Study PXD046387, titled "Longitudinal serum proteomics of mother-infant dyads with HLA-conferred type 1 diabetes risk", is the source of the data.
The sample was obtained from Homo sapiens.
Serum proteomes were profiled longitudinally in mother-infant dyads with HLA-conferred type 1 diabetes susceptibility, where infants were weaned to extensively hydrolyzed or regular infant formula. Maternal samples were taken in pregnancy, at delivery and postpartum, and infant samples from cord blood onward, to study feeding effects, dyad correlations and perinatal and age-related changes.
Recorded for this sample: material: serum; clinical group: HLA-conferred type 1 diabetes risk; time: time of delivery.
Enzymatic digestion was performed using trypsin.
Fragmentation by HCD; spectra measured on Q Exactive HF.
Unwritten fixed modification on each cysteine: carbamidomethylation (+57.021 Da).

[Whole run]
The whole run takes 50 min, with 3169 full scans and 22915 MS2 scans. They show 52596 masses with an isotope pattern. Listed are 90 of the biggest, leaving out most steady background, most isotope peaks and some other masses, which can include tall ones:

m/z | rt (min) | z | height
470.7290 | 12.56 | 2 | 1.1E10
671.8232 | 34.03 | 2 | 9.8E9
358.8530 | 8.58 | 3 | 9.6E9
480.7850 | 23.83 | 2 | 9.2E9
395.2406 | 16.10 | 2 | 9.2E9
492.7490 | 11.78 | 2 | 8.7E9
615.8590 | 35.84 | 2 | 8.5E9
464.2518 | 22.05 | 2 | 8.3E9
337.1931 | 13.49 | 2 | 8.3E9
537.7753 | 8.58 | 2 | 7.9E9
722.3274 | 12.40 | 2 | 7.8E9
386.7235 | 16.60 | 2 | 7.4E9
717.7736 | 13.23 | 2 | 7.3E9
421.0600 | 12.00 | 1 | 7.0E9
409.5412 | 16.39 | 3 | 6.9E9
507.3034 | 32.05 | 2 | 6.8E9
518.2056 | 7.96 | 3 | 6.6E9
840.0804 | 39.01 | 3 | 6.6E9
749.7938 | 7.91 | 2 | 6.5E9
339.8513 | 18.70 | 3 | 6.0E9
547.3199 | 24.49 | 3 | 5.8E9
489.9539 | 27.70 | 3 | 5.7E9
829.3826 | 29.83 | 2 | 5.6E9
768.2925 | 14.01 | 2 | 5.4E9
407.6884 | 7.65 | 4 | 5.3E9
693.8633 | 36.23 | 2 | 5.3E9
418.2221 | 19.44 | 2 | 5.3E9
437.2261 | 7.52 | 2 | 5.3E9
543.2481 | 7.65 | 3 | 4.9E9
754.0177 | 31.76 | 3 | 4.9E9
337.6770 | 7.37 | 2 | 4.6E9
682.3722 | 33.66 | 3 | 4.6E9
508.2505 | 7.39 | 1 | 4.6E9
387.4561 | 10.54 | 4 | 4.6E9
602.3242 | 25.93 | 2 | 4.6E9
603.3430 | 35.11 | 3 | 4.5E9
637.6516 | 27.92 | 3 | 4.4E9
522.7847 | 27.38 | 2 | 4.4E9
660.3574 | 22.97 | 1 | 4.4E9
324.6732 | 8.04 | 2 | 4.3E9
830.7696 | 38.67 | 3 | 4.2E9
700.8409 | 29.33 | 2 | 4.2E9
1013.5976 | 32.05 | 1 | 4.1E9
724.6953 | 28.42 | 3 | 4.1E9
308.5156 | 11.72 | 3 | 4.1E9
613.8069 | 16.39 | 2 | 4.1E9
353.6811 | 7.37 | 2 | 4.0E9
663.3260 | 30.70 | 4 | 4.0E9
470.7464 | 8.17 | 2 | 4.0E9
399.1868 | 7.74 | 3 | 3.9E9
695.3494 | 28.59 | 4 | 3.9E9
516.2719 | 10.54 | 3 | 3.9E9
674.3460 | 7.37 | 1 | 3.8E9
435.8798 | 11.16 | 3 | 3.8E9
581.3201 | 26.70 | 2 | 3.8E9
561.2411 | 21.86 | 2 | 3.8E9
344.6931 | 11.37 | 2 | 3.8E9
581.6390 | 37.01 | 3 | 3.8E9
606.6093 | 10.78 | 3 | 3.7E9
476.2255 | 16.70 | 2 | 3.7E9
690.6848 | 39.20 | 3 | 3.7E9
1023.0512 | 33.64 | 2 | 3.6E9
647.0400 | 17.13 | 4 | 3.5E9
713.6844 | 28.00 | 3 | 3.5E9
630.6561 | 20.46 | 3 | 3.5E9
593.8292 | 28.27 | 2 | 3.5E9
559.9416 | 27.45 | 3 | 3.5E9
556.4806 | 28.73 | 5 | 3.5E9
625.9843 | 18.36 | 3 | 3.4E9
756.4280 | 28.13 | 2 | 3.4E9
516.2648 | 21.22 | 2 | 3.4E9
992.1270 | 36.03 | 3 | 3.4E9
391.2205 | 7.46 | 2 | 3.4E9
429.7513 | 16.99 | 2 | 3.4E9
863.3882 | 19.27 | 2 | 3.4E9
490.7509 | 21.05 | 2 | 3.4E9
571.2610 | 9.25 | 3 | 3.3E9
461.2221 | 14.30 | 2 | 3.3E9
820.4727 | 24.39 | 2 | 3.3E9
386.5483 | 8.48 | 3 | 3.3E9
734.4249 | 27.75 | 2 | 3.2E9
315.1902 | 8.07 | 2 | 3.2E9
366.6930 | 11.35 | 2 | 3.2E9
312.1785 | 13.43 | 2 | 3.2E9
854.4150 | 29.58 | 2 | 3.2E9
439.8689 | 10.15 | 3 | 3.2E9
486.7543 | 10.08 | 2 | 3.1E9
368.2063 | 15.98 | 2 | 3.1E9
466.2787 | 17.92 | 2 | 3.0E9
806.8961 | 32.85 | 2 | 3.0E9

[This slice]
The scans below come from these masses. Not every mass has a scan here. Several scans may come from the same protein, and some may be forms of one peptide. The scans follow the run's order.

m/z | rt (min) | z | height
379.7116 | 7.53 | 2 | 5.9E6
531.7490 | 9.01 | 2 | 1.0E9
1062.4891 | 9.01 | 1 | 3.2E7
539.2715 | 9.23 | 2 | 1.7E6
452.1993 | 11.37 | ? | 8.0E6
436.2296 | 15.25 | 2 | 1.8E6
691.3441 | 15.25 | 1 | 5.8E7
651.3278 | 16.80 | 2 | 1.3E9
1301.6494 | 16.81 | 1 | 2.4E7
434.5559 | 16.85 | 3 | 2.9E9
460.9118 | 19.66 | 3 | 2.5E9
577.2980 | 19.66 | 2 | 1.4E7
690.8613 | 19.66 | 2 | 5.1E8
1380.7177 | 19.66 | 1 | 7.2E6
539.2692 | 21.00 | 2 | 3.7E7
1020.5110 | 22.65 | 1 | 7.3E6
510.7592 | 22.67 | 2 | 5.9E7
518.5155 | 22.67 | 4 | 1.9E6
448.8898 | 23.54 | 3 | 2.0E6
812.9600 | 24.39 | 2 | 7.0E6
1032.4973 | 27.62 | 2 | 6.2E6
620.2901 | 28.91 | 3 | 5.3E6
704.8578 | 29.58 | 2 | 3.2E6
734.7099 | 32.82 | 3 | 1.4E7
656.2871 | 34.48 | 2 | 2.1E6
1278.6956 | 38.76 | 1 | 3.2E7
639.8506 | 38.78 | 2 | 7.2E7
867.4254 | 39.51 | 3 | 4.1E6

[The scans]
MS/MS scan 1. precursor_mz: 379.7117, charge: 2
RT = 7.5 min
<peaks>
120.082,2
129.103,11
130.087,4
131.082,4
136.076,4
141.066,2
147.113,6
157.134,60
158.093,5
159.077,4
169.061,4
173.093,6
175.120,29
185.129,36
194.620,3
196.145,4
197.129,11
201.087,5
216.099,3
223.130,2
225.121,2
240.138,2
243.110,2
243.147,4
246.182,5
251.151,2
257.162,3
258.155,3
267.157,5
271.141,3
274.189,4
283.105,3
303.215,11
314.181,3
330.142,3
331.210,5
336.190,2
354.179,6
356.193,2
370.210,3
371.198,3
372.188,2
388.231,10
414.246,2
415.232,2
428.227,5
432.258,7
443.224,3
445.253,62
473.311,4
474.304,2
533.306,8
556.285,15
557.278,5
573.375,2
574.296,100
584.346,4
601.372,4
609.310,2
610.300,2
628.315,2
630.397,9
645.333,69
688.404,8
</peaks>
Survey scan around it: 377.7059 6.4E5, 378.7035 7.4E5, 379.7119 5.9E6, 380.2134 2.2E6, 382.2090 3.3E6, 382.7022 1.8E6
Fragment assignments: 157.134 is a2 | 158.093 is y1-NH3 | 173.093 is int AE-CO | 175.120 is y1 | 185.129 is b2 | 194.620 is y4++ | 201.087 is int AE | 223.130 is y5++ | 257.162 is y2-NH3 | 271.141 is int GGGV | 274.189 is y2 | 314.181 is y3-NH3 | 331.210 is y3 | 371.198 is b4 | 388.231 is y4 | 428.227 is y5-NH3 | 445.253 is y5 | 556.285 is y6-H2O | 574.296 is y6 | 645.333 is y7
Leading candidate: LAEGGGVR
Confidence: high
Protein: Fibrinogen alpha chain (FGA, P02671)

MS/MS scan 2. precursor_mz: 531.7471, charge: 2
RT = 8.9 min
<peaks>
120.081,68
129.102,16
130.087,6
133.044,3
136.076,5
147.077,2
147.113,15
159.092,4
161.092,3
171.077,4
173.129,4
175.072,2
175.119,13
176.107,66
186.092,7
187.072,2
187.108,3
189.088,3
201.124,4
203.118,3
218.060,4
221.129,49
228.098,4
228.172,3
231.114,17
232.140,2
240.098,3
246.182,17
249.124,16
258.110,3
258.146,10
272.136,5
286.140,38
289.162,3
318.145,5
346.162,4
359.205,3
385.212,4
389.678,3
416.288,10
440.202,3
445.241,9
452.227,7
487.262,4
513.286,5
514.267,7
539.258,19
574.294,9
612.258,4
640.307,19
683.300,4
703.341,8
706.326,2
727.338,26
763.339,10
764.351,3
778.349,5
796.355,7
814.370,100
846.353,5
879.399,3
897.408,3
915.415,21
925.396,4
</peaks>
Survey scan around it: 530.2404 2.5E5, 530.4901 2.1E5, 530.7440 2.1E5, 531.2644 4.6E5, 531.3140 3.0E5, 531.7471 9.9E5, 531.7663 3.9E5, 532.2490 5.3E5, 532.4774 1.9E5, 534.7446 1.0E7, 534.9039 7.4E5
Fragment assignments: 120.081 is immonium F | 136.076 is immonium Y | 147.077 is int SS-CO | 161.092 is int TS-CO | 171.077 is int TS-H2O | 175.072 is int SS | 175.119 is y1 | 189.088 is int TS | 221.129 is a2 | 231.114 is b2-H2O | 249.124 is b2 | 272.136 is y2-NH3 | 289.162 is y2 | 318.145 is b3-H2O | 452.227 is y3 | 539.258 is y4 | 640.307 is y5 | 727.338 is y6 | 796.355 is y7-H2O | 814.370 is y7 | 897.408 is y8-H2O | 915.415 is y8
Leading candidate: FTSSTSYNR
Confidence: high
Protein: Fibrinogen alpha chain (FGA, P02671)

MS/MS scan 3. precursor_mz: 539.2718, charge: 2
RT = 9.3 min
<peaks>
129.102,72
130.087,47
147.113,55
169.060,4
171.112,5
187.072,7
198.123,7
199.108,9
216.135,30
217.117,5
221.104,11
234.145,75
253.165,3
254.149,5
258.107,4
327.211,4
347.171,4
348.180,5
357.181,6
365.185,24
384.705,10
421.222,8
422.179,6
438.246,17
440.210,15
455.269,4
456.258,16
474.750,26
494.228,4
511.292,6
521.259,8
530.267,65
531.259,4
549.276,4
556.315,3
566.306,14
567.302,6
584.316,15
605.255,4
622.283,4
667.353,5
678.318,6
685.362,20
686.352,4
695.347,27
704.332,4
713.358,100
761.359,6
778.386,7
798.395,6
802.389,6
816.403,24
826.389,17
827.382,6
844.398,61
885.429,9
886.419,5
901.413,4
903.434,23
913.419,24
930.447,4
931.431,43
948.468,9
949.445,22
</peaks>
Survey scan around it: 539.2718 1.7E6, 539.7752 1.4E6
Fragment assignments: 129.102 is y1-H2O | 130.087 is y1-NH3 | 147.113 is y1 | 169.060 is b2-H2O | 171.112 is int GL | 187.072 is b2 | 216.135 is y2-H2O | 217.117 is y2-NH3 | 234.145 is y2 | 258.107 is int QE | 347.171 is y3-H2O | 348.180 is b6-H2O++ | 357.181 is b6++ | 365.185 is y3 | 438.246 is b4-H2O | 455.269 is int GLRQ | 456.258 is b4 | 474.750 is y8++ | 494.228 is y4 | 530.267 is precursor-H2O++ | 566.306 is b5-H2O | 584.316 is b5 | 605.255 is y5-NH3 | 622.283 is y5 | 685.362 is a6 | 695.347 is b6-H2O | 713.358 is b6 | 761.359 is y6-NH3 | 778.386 is y6 | 816.403 is a7 | 826.389 is b7-H2O | 844.398 is b7 | 903.434 is a8 | 913.419 is b8-H2O | 931.431 is b8
Leading candidate: EGLRQEMSK
Confidence: high
Protein: Apolipoprotein A-I (APOA1, P02647)

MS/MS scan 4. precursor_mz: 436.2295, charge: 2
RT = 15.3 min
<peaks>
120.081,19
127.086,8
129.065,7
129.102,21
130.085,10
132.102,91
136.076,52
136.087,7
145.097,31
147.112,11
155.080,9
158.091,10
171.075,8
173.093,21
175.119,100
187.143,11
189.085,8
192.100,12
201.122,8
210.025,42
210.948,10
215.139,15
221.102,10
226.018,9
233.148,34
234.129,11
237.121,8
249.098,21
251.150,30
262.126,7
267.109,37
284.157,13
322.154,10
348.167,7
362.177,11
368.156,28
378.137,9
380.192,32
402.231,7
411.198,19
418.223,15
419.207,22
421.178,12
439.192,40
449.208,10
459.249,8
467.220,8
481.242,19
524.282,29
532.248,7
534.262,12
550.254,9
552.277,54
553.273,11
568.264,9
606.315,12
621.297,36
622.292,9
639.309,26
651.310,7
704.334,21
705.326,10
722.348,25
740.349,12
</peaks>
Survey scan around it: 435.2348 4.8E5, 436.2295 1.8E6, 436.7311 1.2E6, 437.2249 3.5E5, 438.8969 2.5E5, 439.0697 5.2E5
Fragment assignments: 132.102 is y1 | 145.097 is a2 | 155.080 is b2-H2O | 173.093 is b2 | 215.139 is y2-H2O | 233.148 is y2 | 368.156 is int TEH | 380.192 is int EHL | 411.198 is a4 | 421.178 is b4-H2O | 439.192 is b4 | 481.242 is int TEHL | 524.282 is a5 | 534.262 is b5-H2O | 552.277 is b5 | 621.297 is b6-H2O | 639.309 is b6 | 722.348 is b7-H2O | 740.349 is b7
Leading candidate: ATEHLSTL
Confidence: high
Protein: Apolipoprotein A-I (APOA1, P02647)

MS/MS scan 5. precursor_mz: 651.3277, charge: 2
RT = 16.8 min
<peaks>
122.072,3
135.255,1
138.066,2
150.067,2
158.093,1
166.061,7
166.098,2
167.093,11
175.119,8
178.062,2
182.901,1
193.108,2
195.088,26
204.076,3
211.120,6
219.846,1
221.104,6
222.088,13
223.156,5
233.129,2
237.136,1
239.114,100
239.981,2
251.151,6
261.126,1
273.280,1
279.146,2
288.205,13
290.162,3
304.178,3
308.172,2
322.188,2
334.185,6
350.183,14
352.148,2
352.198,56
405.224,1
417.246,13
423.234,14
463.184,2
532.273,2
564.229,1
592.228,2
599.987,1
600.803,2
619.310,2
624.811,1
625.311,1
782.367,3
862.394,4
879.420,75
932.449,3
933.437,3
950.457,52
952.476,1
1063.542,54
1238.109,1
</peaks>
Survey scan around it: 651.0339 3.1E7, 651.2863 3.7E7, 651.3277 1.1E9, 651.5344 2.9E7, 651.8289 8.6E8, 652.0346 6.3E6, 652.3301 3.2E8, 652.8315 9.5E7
Fragment assignments: 158.093 is y1-NH3 | 175.119 is y1 | 211.120 is a2 | 221.104 is b2-H2O | 223.156 is int HL-CO | 239.114 is b2 | 251.151 is int HL | 288.205 is y2 | 322.188 is int HLA | 334.185 is b3-H2O | 352.198 is b3 | 405.224 is b4-H2O | 417.246 is y3 | 423.234 is b4 | 463.184 is int PYSD | 532.273 is y4 | 592.228 is int PYSDE | 600.803 is y10++ | 619.310 is y5 | 782.367 is y6 | 862.394 is y7-NH3 | 879.420 is y7 | 932.449 is y8-H2O | 933.437 is y8-NH3 | 950.457 is y8 | 1063.542 is y9
Leading candidate: THLAPYSDELR
Confidence: high
Protein: Apolipoprotein A-I (APOA1, P02647)

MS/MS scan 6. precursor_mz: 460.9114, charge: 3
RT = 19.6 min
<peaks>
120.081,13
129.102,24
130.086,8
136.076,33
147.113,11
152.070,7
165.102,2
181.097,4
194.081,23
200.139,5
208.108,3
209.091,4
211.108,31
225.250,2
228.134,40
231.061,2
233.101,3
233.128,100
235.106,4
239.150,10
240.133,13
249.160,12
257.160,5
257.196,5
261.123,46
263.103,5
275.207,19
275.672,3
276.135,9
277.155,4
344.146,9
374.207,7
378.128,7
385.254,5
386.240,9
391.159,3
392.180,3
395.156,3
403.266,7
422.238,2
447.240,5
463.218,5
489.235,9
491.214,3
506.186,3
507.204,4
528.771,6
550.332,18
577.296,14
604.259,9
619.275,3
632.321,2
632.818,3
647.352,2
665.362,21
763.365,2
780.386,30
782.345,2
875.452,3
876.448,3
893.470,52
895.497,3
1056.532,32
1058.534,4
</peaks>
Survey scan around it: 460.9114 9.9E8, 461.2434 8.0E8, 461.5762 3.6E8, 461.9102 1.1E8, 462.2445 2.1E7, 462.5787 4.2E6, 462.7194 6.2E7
Fragment assignments: 120.081 is immonium F | 129.102 is y1-H2O | 130.086 is y1-NH3 | 136.076 is immonium Y | 147.113 is y1 | 200.139 is a2 | 211.108 is b2-NH3 | 228.134 is b2 | 231.061 is int DD | 233.128 is int PY-CO | 235.106 is int DF-CO | 249.160 is int YL-CO | 257.160 is int QK | 257.196 is y2-H2O | 261.123 is int PY | 263.103 is int DF | 275.207 is y2 | 275.672 is y4++ | 276.135 is int FQ | 277.155 is int YL | 344.146 is int LDD | 374.207 is int PYL | 378.128 is int DDF | 385.254 is y3-H2O | 386.240 is y3-NH3 | 391.159 is int DFQ | 392.180 is int YLD | 403.266 is y3 | 447.240 is y7++ | 489.235 is int PYLD | 491.214 is int LDDF | 506.186 is int DDFQ | 507.204 is int YLDD | 528.771 is y8++ | 550.332 is y4 | 577.296 is y9++ | 604.259 is int PYLDD | 632.321 is y10-H2O++ | 632.818 is y10-NH3++ | 647.352 is y5-H2O | 665.362 is y5 | 763.365 is y6-NH3 | 780.386 is y6 | 875.452 is y7-H2O | 876.448 is y7-NH3 | 893.470 is y7 | 1056.532 is y8
Leading candidate: VQPYLDDFQKK
Confidence: high
Protein: Apolipoprotein A-I (APOA1, P02647)

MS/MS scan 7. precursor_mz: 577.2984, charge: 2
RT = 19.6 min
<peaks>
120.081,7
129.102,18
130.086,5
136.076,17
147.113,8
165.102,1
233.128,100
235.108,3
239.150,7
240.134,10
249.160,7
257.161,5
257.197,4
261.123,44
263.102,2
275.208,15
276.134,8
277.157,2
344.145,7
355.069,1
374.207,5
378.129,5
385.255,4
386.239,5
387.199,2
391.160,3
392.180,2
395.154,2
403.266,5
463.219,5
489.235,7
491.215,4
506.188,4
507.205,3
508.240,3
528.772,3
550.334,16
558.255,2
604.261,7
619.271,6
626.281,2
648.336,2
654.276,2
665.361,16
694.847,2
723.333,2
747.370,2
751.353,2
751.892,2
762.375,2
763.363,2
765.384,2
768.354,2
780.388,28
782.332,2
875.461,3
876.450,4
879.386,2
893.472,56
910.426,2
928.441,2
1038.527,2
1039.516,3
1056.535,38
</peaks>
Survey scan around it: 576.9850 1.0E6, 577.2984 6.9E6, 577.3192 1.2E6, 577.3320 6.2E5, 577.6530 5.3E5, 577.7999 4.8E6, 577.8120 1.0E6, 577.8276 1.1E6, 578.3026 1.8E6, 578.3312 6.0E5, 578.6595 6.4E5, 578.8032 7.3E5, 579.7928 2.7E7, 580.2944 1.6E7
Compared with scan 6, the neutral mass is about 227.13 Da lighter. The two peak together, so the shorter may have broken off the longer in the ion source. Recurring here: that scan's y2, y3, y4, y5, y6, y7, y8 and y8++.
Fragment assignments: 120.081 is immonium F | 129.102 is y1-H2O | 130.086 is y1-NH3 | 136.076 is immonium Y | 147.113 is y1 | 233.128 is a2 | 235.108 is int DF-CO | 249.160 is int YL-CO | 257.161 is int QK | 257.197 is y2-H2O | 261.123 is b2 | 263.102 is int DF | 275.208 is y2 | 276.134 is int FQ | 277.157 is int YL | 344.145 is int LDD | 374.207 is b3 | 378.129 is int DDF | 385.255 is y3-H2O | 386.239 is y3-NH3 | 391.160 is int DFQ | 392.180 is int YLD | 403.266 is y3 | 489.235 is b4 | 491.215 is int LDDF | 506.188 is int DDFQ | 507.205 is int YLDD | 528.772 is y8++ | 550.334 is y4 | 604.261 is b5 | 648.336 is y5-NH3 | 665.361 is y5 | 762.375 is y6-H2O | 763.363 is y6-NH3 | 780.388 is y6 | 875.461 is y7-H2O | 876.450 is y7-NH3 | 879.386 is b7 | 893.472 is y7 | 1038.527 is y8-H2O | 1039.516 is y8-NH3 | 1056.535 is y8
Leading candidate: PYLDDFQKK
Confidence: high
Protein: Apolipoprotein A-I (APOA1, P02647)

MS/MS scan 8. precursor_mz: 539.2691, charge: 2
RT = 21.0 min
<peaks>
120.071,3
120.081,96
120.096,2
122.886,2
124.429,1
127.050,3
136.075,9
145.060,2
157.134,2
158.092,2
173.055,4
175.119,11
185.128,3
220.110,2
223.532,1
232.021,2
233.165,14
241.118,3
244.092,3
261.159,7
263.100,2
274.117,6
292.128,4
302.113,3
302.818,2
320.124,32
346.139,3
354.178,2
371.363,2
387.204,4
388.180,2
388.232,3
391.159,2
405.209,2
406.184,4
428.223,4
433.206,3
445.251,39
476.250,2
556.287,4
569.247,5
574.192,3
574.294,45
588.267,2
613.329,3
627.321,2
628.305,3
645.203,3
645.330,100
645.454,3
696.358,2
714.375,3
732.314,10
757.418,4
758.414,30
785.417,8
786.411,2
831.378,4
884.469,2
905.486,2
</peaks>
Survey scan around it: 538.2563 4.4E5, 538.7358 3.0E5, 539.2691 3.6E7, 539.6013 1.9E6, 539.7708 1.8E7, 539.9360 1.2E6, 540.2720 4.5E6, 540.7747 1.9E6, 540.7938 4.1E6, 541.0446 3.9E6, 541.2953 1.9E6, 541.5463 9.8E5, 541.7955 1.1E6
Relative to scan 1, the neutral mass is about 319.11 Da heavier. The peaks in common include that scan's y1, y4, y5, y6 and y7.
Fragment assignments: 120.081 is immonium F | 145.060 is a2 | 157.134 is int LA-CO | 158.092 is y1-NH3 | 173.055 is b2 | 175.119 is y1 | 185.128 is int LA | 233.165 is int FL-CO | 244.092 is int EGG | 261.159 is int FL | 263.100 is int DF | 292.128 is a3 | 302.113 is b3-H2O | 320.124 is b3 | 388.232 is y4 | 428.223 is y5-NH3 | 433.206 is b4 | 445.251 is y5 | 556.287 is y6-H2O | 574.294 is y6 | 627.321 is y7-H2O | 628.305 is y7-NH3 | 645.330 is y7 | 758.414 is y8 | 905.486 is y9
Leading candidate: GDFLAEGGGVR
Confidence: high
Protein: Fibrinogen alpha chain (FGA, P02671)

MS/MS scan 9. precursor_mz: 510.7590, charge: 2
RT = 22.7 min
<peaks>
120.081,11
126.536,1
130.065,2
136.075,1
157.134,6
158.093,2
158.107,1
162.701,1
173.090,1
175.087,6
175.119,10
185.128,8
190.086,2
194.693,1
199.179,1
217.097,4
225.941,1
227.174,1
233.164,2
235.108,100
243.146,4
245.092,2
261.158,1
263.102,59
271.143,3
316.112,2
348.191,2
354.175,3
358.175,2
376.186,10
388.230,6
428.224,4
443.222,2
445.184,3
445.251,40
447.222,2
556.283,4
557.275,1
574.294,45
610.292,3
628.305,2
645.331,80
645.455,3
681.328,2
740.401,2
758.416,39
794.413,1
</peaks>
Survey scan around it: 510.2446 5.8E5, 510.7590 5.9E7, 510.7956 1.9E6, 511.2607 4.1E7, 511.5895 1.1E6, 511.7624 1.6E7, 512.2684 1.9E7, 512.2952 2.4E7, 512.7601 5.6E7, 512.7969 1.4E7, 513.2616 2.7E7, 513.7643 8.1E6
Against scan 8, this peptide measures about 57.02 Da lighter. Shared peaks include that scan's y1, y4, y5, y6, y7 and y8. Shifted by that mass: scan 8's b3 to 263.102 (b2 here), b4 to 376.186 (b3 here).
Fragment assignments: 120.081 is immonium F | 157.134 is int LA-CO | 158.093 is y1-NH3 | 175.119 is y1 | 185.128 is int LA | 233.164 is int FL-CO | 235.108 is a2 | 245.092 is b2-H2O | 261.158 is int FL | 263.102 is b2 | 348.191 is a3 | 358.175 is b3-H2O | 376.186 is b3 | 388.230 is y4 | 428.224 is y5-NH3 | 445.251 is y5 | 447.222 is b4 | 556.283 is y6-H2O | 574.294 is y6 | 628.305 is y7-NH3 | 645.331 is y7 | 740.401 is y8-H2O | 758.416 is y8
Leading candidate: DFLAEGGGVR
Confidence: high
Protein: Fibrinogen alpha chain (FGA, P02671)

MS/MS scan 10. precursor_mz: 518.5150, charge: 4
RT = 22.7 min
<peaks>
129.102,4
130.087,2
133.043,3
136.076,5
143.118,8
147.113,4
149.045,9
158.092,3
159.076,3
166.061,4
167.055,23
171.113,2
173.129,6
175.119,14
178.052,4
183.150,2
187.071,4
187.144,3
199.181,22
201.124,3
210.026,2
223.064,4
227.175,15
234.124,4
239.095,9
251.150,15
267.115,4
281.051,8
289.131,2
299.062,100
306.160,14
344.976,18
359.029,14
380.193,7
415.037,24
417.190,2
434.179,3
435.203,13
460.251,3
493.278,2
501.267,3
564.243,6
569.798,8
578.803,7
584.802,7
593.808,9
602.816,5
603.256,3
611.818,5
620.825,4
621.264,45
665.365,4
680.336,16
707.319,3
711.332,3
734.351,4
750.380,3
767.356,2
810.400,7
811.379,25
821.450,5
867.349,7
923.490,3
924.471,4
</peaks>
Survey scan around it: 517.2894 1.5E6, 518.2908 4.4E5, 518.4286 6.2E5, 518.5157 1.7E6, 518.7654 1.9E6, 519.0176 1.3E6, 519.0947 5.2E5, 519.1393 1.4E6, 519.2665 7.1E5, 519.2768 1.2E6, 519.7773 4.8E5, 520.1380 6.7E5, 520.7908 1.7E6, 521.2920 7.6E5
Fragment assignments: 158.092 is y1-NH3 | 175.119 is y1 | 251.150 is b2 | 289.131 is y2-NH3 | 306.160 is y2 | 380.193 is b3 | 417.190 is y3-H2O | 435.203 is y3 | 493.278 is b4 | 564.243 is y4 | 603.256 is y5-H2O | 611.818 is b9-H2O++ | 620.825 is b9++ | 621.264 is y5 | 734.351 is y6 | 750.380 is b6
Leading candidate: LHELQEK[+162.0528]LSPLGEEMR
Confidence: fairly high
Protein: Apolipoprotein A-I (APOA1, P02647)

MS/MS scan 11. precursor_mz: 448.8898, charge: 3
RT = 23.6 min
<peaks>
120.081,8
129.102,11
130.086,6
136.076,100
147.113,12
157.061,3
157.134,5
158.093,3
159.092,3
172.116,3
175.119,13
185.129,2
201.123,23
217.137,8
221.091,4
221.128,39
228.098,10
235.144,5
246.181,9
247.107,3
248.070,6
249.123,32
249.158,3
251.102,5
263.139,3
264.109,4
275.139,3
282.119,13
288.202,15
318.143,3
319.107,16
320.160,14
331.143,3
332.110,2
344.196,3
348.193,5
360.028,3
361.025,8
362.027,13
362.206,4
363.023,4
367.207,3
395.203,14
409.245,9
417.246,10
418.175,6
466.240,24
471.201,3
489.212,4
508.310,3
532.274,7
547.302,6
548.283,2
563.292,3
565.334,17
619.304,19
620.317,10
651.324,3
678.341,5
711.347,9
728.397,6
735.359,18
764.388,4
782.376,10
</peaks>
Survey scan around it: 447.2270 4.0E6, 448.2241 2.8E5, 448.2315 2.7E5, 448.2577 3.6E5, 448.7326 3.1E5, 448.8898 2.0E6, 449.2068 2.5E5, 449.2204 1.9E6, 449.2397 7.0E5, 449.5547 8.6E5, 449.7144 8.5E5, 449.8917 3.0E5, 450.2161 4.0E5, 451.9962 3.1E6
Compared with scan 5, the neutral mass is about 43.01 Da heavier. Shared peaks include scan 5's y1, y2, y3, y4 and y5. Shifted by that mass: that scan's b2 to 282.119, b3 to 395.203, b4 to 466.240.
Fragment assignments: 136.076 is immonium Y | 158.093 is y1-NH3 | 175.119 is y1 | 264.109 is b2-H2O | 282.119 is b2 | 288.202 is y2 | 332.110 is int SDE | 367.207 is a3 | 395.203 is b3 | 417.246 is y3 | 466.240 is b4 | 532.274 is y4 | 563.292 is b5 | 619.304 is y5
Leading candidate: [+43.0058]-THLAPYSDELR
Confidence: fairly high
Protein: Apolipoprotein A-I (APOA1, P02647)

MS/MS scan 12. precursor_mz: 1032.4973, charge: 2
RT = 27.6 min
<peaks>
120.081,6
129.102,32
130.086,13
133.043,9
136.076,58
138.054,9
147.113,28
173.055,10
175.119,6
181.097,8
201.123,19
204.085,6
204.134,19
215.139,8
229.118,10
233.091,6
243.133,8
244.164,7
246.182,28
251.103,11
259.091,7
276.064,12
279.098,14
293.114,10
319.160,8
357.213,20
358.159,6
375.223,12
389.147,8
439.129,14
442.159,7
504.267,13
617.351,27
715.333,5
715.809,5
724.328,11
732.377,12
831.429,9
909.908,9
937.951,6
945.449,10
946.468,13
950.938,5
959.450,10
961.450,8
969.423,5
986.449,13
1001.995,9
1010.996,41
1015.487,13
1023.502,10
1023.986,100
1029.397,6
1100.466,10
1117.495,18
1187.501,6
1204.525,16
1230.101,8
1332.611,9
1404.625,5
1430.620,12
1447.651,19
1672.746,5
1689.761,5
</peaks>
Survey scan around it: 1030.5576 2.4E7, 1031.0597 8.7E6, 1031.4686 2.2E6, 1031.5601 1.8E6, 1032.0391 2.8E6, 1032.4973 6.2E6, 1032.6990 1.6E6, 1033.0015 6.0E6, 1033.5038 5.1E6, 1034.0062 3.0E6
Fragment assignments: 129.102 is y1-H2O | 130.086 is y1-NH3 | 147.113 is y1 | 173.055 is b1 | 201.123 is int DL-CO | 215.139 is int LE-CO | 229.118 is int DL | 243.133 is int LE | 246.182 is y2 | 259.091 is int EE | 357.213 is y3-H2O | 358.159 is int DLE | 375.223 is y3 | 389.147 is int QEM | 442.159 is b4-H2O | 504.267 is y4 | 617.351 is y5 | 715.809 is b12-NH3++ | 724.328 is b12++ | 732.377 is y6 | 831.429 is y14++ | 909.908 is b15++ | 937.951 is y16-NH3++ | 946.468 is y16++ | 950.938 is b16-NH3++ | 959.450 is b16++ | 969.423 is b8-NH3 | 986.449 is b8 | 1023.502 is precursor-H2O++ | 1023.986 is precursor-NH3++ | 1100.466 is b9-NH3 | 1117.495 is b9 | 1187.501 is b10-NH3 | 1204.525 is b10 | 1332.611 is b11 | 1430.620 is b12-NH3 | 1447.651 is b12 | 1672.746 is b14-NH3 | 1689.761 is b14
Leading candidate: [+43.0058]-ETEGLRQEMSKDLEEVK
Confidence: fairly high
Protein: Apolipoprotein A-I (APOA1, P02647)

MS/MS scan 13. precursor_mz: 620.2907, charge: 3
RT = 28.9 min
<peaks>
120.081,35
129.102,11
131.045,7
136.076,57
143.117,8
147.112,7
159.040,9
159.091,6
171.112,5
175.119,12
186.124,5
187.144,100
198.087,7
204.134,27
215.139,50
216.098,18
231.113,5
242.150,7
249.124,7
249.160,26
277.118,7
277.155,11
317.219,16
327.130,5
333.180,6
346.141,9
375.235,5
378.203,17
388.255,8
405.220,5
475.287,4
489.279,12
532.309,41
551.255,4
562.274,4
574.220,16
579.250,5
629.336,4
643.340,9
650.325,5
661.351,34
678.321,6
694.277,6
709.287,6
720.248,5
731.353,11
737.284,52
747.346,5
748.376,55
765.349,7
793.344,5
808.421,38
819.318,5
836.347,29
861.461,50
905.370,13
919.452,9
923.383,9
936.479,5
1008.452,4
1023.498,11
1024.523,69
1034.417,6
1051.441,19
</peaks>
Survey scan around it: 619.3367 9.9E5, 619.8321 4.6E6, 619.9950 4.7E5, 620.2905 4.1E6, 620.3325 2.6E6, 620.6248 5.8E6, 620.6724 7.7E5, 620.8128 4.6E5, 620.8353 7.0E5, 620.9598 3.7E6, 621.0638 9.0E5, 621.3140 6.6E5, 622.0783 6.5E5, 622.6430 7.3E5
Fragment assignments: 120.081 is immonium F | 129.102 is y1-H2O | 131.045 is a1 | 136.076 is immonium Y | 143.117 is int LG-CO | 147.112 is y1 | 159.040 is b1 | 171.112 is int LG | 186.124 is y2-H2O | 198.087 is int SQ-H2O | 204.134 is y2 | 216.098 is int SQ | 242.150 is int ALG | 249.124 is int FE-CO | 277.118 is int FE | 317.219 is y3 | 388.255 is y4 | 475.287 is y5 | 532.309 is y6 | 574.220 is b5 | 643.340 is y7-H2O | 661.351 is y7 | 709.287 is a6 | 737.284 is b6 | 808.421 is y8 | 819.318 is b7-NH3 | 836.347 is b7 | 905.370 is b8-H2O | 919.452 is y9-NH3 | 923.383 is b8 | 936.479 is y9 | 1034.417 is b9-NH3 | 1051.441 is b9
Leading candidate: [+43.0058]-DSGRDYVSQFEGSALGK
Confidence: medium
Protein: Apolipoprotein A-I (APOA1, P02647), if the peptide is right

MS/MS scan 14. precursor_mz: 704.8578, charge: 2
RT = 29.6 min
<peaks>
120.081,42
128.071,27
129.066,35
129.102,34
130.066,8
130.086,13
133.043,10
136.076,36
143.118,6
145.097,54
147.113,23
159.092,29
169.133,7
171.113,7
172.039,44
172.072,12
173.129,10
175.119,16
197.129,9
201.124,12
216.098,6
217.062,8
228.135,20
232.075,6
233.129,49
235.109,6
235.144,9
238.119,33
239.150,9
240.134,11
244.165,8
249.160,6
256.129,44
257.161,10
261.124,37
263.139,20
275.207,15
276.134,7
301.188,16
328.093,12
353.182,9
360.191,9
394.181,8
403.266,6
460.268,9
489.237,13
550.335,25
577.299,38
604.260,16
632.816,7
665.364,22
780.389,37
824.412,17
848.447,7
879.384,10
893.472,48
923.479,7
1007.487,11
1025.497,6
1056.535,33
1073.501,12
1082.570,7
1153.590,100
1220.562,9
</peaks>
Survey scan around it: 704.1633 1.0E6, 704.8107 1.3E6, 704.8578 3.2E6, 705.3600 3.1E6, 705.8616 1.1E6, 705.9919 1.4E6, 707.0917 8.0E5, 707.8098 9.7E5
Against scan 6, this peptide measures about 27.99 Da heavier. Shared peaks include scan 6's y2, y3, y4, y5, y6, y7, y8 and y9++. Shifted by that mass: that scan's b2 to 256.129.
Fragment assignments: 120.081 is immonium F | 128.071 is b1 | 129.102 is y1-H2O | 130.086 is y1-NH3 | 136.076 is immonium Y | 147.113 is y1 | 228.135 is a2 | 233.129 is int PY-CO | 238.119 is b2-H2O | 256.129 is b2 | 257.161 is int QK | 261.124 is int PY | 275.207 is y2 | 276.134 is int FQ | 353.182 is b3 | 403.266 is y3 | 489.237 is int PYLD | 550.335 is y4 | 577.299 is y9++ | 604.260 is int PYLDD | 632.816 is y10-NH3++ | 665.364 is y5 | 780.389 is y6 | 893.472 is y7 | 1056.535 is y8 | 1153.590 is y9
Leading candidate: [+27.9949]-VQPYLDDFQKK
Confidence: fairly high
Protein: Apolipoprotein A-I (APOA1, P02647)

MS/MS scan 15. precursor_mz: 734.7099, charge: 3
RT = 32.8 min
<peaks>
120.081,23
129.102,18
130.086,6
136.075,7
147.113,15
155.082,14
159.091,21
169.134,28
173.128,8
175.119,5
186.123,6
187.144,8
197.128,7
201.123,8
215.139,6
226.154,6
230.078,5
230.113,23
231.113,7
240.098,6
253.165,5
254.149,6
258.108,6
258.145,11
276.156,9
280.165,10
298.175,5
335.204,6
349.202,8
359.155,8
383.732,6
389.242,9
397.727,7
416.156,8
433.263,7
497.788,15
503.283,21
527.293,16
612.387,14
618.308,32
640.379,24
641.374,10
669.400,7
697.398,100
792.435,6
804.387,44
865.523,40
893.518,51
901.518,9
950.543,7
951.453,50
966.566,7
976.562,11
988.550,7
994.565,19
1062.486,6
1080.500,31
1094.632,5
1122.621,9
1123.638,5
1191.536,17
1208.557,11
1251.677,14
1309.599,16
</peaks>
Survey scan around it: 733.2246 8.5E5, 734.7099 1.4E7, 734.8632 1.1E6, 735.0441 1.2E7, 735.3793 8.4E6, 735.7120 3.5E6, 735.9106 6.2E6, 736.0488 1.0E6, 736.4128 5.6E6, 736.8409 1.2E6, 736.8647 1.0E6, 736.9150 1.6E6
Fragment assignments: 120.081 is immonium F | 129.102 is y1-H2O | 130.086 is y1-NH3 | 147.113 is y1 | 155.082 is int GP | 159.091 is immonium W | 169.134 is int PV-CO | 173.128 is int VT-CO | 197.128 is int PV | 201.123 is int VT | 230.078 is int DN | 230.113 is int TQ | 240.098 is int EQ-H2O | 253.165 is b2-NH3 | 254.149 is int GPV | 258.108 is int EQ | 258.145 is y2-H2O | 276.156 is y2 | 280.165 is int PVT-H2O | 298.175 is int PVT | 349.202 is b6++ | 359.155 is int TQE | 389.242 is y3 | 397.727 is b7++ | 416.156 is int WDN | 497.788 is b9++ | 503.283 is y4 | 527.293 is b4 | 618.308 is y5 | 640.379 is b5 | 669.400 is a6 | 697.398 is b6 | 804.387 is y6 | 865.523 is a8 | 893.518 is b8 | 951.453 is y7 | 966.566 is a9 | 976.562 is b9-H2O | 994.565 is b9 | 1062.486 is y8-H2O | 1080.500 is y8 | 1094.632 is a10 | 1122.621 is b10 | 1191.536 is y9-NH3 | 1208.557 is y9 | 1251.677 is b11 | 1309.599 is y10
Leading candidate: LREQLGPVTQEFWDNLEK
Confidence: high
Protein: Apolipoprotein A-I (APOA1, P02647)

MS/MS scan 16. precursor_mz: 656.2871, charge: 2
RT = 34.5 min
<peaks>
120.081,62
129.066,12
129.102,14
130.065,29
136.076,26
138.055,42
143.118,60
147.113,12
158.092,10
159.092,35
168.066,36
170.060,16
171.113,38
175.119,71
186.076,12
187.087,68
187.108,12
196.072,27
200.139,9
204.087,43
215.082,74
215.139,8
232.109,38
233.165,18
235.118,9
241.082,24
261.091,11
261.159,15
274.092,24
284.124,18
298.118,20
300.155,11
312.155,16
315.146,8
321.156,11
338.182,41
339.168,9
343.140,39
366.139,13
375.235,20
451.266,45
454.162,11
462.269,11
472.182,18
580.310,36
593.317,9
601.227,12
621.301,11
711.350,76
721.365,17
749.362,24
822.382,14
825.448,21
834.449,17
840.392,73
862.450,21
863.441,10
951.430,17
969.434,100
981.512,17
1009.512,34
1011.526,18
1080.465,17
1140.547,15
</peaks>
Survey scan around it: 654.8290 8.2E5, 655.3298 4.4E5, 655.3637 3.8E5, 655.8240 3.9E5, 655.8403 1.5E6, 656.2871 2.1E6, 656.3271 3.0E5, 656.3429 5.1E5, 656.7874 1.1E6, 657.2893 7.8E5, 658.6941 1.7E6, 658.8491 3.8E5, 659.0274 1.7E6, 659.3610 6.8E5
Fragment assignments: 136.076 is immonium Y | 158.092 is y1-NH3 | 159.092 is immonium W | 175.119 is y1 | 187.087 is a1 | 215.082 is b1 | 261.091 is int EM | 315.146 is a2 | 321.156 is y2-NH3 | 338.182 is y2 | 343.140 is b2 | 451.266 is y3 | 472.182 is b3 | 580.310 is y4 | 601.227 is b4 | 711.350 is y5 | 822.382 is y6-H2O | 840.392 is y6 | 951.430 is y7-H2O | 969.434 is y7 | 1080.465 is y8-NH3
Leading candidate: [+27.9949]-WQEEMELYR
Confidence: fairly high
Protein: Apolipoprotein A-I (APOA1, P02647)

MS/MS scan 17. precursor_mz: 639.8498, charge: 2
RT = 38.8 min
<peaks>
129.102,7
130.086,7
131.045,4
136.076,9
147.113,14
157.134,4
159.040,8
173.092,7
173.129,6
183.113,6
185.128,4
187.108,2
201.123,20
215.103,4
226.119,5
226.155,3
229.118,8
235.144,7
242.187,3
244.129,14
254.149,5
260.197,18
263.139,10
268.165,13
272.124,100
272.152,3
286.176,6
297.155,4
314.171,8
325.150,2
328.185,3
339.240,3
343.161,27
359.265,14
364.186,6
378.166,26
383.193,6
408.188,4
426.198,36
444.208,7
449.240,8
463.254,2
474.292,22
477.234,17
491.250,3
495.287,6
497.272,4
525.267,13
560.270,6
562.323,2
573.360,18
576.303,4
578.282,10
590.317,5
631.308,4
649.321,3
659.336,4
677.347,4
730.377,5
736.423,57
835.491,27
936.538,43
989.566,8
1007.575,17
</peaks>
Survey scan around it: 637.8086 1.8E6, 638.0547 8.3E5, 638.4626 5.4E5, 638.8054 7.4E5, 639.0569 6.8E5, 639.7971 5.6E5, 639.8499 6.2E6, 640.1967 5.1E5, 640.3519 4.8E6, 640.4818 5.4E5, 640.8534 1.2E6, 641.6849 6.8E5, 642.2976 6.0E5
Fragment assignments: 129.102 is y1-H2O | 130.086 is y1-NH3 | 131.045 is a1 | 136.076 is immonium Y | 147.113 is y1 | 157.134 is int LA-CO | 159.040 is b1 | 173.092 is int AT | 173.129 is int TV-CO | 183.113 is int TV-H2O | 185.128 is int LA | 187.108 is int VD-CO | 201.123 is int TV | 215.103 is int VD | 235.144 is int VY-CO | 242.187 is y2-H2O | 244.129 is a2 | 260.197 is y2 | 263.139 is int VY | 268.165 is int LAT-H2O | 272.124 is b2 | 286.176 is int LAT | 314.171 is int VDV | 325.150 is b3-H2O | 328.185 is int DVL | 343.161 is b3 | 359.265 is y3 | 364.186 is int TVY | 378.166 is int YVD | 426.198 is b4-H2O | 444.208 is b4 | 463.254 is int TVYV | 474.292 is y4 | 477.234 is int VYVD | 495.287 is y9-H2O++ | 525.267 is b5-H2O | 573.360 is y5 | 736.423 is y6 | 835.491 is y7 | 936.538 is y8 | 989.566 is y9-H2O | 1007.575 is y9
Leading candidate: [+43.0058]-DLATVYVDVLK
Confidence: fairly high
Protein: Apolipoprotein A-I (APOA1, P02647)

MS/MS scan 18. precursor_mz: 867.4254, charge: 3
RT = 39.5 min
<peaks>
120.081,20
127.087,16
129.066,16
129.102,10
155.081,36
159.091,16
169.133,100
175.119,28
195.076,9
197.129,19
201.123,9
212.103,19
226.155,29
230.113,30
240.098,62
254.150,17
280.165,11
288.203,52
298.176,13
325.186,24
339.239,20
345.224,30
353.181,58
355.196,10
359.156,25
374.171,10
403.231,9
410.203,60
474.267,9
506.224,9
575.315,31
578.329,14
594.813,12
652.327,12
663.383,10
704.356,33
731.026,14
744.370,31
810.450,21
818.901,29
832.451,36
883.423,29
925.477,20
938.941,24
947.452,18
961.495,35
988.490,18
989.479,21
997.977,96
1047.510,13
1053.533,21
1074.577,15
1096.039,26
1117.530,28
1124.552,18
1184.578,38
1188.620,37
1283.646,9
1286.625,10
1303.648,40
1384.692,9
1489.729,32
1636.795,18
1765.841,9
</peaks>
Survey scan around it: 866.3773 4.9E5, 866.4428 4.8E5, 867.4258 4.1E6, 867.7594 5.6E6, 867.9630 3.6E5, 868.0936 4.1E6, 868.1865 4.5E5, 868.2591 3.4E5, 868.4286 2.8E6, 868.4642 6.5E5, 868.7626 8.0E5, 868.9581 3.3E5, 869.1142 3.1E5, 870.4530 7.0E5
Fragment assignments: 120.081 is immonium F | 127.087 is int GP-CO | 155.081 is int GP | 159.091 is immonium W | 169.133 is int PV-CO | 175.119 is y1 | 197.129 is int PV | 201.123 is int VT | 212.103 is a2 | 230.113 is int TQ | 240.098 is b2 | 254.150 is int GPV | 280.165 is int PVT-H2O | 288.203 is y2 | 298.176 is int PVT | 325.186 is a3 | 345.224 is y3 | 353.181 is b3 | 355.196 is int GPVT | 359.156 is int TQE | 410.203 is b4 | 474.267 is y4 | 506.224 is int TQEF | 575.315 is y5 | 594.813 is y10++ | 652.327 is y11++ | 704.356 is y6 | 818.901 is y13++ | 832.451 is y7 | 883.423 is y14++ | 938.941 is y15-NH3++ | 947.452 is y15++ | 961.495 is y8 | 997.977 is y16++ | 1047.510 is y17++ | 1074.577 is y9 | 1096.039 is y18++ | 1124.552 is y19++ | 1188.620 is y10 | 1286.625 is y11-NH3 | 1303.648 is y11 | 1489.729 is y12 | 1636.795 is y13 | 1765.841 is y14
Leading candidate: [-18.0106]-EQLGPVTQEFWDNLEKETEGLR
Confidence: medium
Protein: Apolipoprotein A-I (APOA1, P02647), if the peptide is right

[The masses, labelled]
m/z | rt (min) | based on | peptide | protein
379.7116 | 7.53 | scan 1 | LAEGGGVR | FGA
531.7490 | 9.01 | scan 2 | FTSSTSYNR | FGA
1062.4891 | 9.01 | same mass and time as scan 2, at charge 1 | FTSSTSYNR | FGA
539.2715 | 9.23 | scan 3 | EGLRQEMSK | APOA1
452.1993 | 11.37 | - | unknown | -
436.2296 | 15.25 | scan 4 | ATEHLSTL | APOA1
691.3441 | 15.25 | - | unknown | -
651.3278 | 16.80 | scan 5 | THLAPYSDELR | APOA1
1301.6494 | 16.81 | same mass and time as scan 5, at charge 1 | THLAPYSDELR | APOA1
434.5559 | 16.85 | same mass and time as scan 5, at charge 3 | THLAPYSDELR | APOA1
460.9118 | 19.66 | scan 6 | VQPYLDDFQKK | APOA1
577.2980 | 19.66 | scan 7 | PYLDDFQKK | APOA1
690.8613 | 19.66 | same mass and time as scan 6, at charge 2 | VQPYLDDFQKK | APOA1
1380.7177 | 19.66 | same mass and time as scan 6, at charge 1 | VQPYLDDFQKK | APOA1
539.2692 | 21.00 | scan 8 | GDFLAEGGGVR | FGA
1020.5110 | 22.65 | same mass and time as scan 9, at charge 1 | DFLAEGGGVR | FGA
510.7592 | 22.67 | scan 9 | DFLAEGGGVR | FGA
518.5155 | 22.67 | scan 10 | LHELQEK[+162.0528]LSPLGEEMR | APOA1
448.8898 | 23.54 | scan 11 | [+43.0058]-THLAPYSDELR | APOA1
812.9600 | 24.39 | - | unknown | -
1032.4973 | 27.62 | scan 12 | [+43.0058]-ETEGLRQEMSKDLEEVK | APOA1
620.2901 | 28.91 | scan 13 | [+43.0058]-DSGRDYVSQFEGSALGK (uncertain) | APOA1, if the peptide is right
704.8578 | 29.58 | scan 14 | [+27.9949]-VQPYLDDFQKK | APOA1
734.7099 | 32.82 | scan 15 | LREQLGPVTQEFWDNLEK | APOA1
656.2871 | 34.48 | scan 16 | [+27.9949]-WQEEMELYR | APOA1
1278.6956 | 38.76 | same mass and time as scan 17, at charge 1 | [+43.0058]-DLATVYVDVLK | APOA1
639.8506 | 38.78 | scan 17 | [+43.0058]-DLATVYVDVLK | APOA1
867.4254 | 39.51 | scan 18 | [-18.0106]-EQLGPVTQEFWDNLEKETEGLR (uncertain) | APOA1, if the peptide is right

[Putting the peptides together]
- Scans 1, 2, 8 and 9: 4 peptides of Fibrinogen alpha chain (FGA, P02671). These scans cover residues 25-35 and 583-591 of its 866 residues.
- Scans 3, 4, 5, 6, 7, 10, 11, 12, 14, 15, 16 and 17: 10 peptides of Apolipoprotein A-I (APOA1, P02647). These scans cover residues 37-47, 84-118, 121-140, 158-173, 185-195 and 220-227 of its 267 residues. Scans 13 and 18 may belong here too.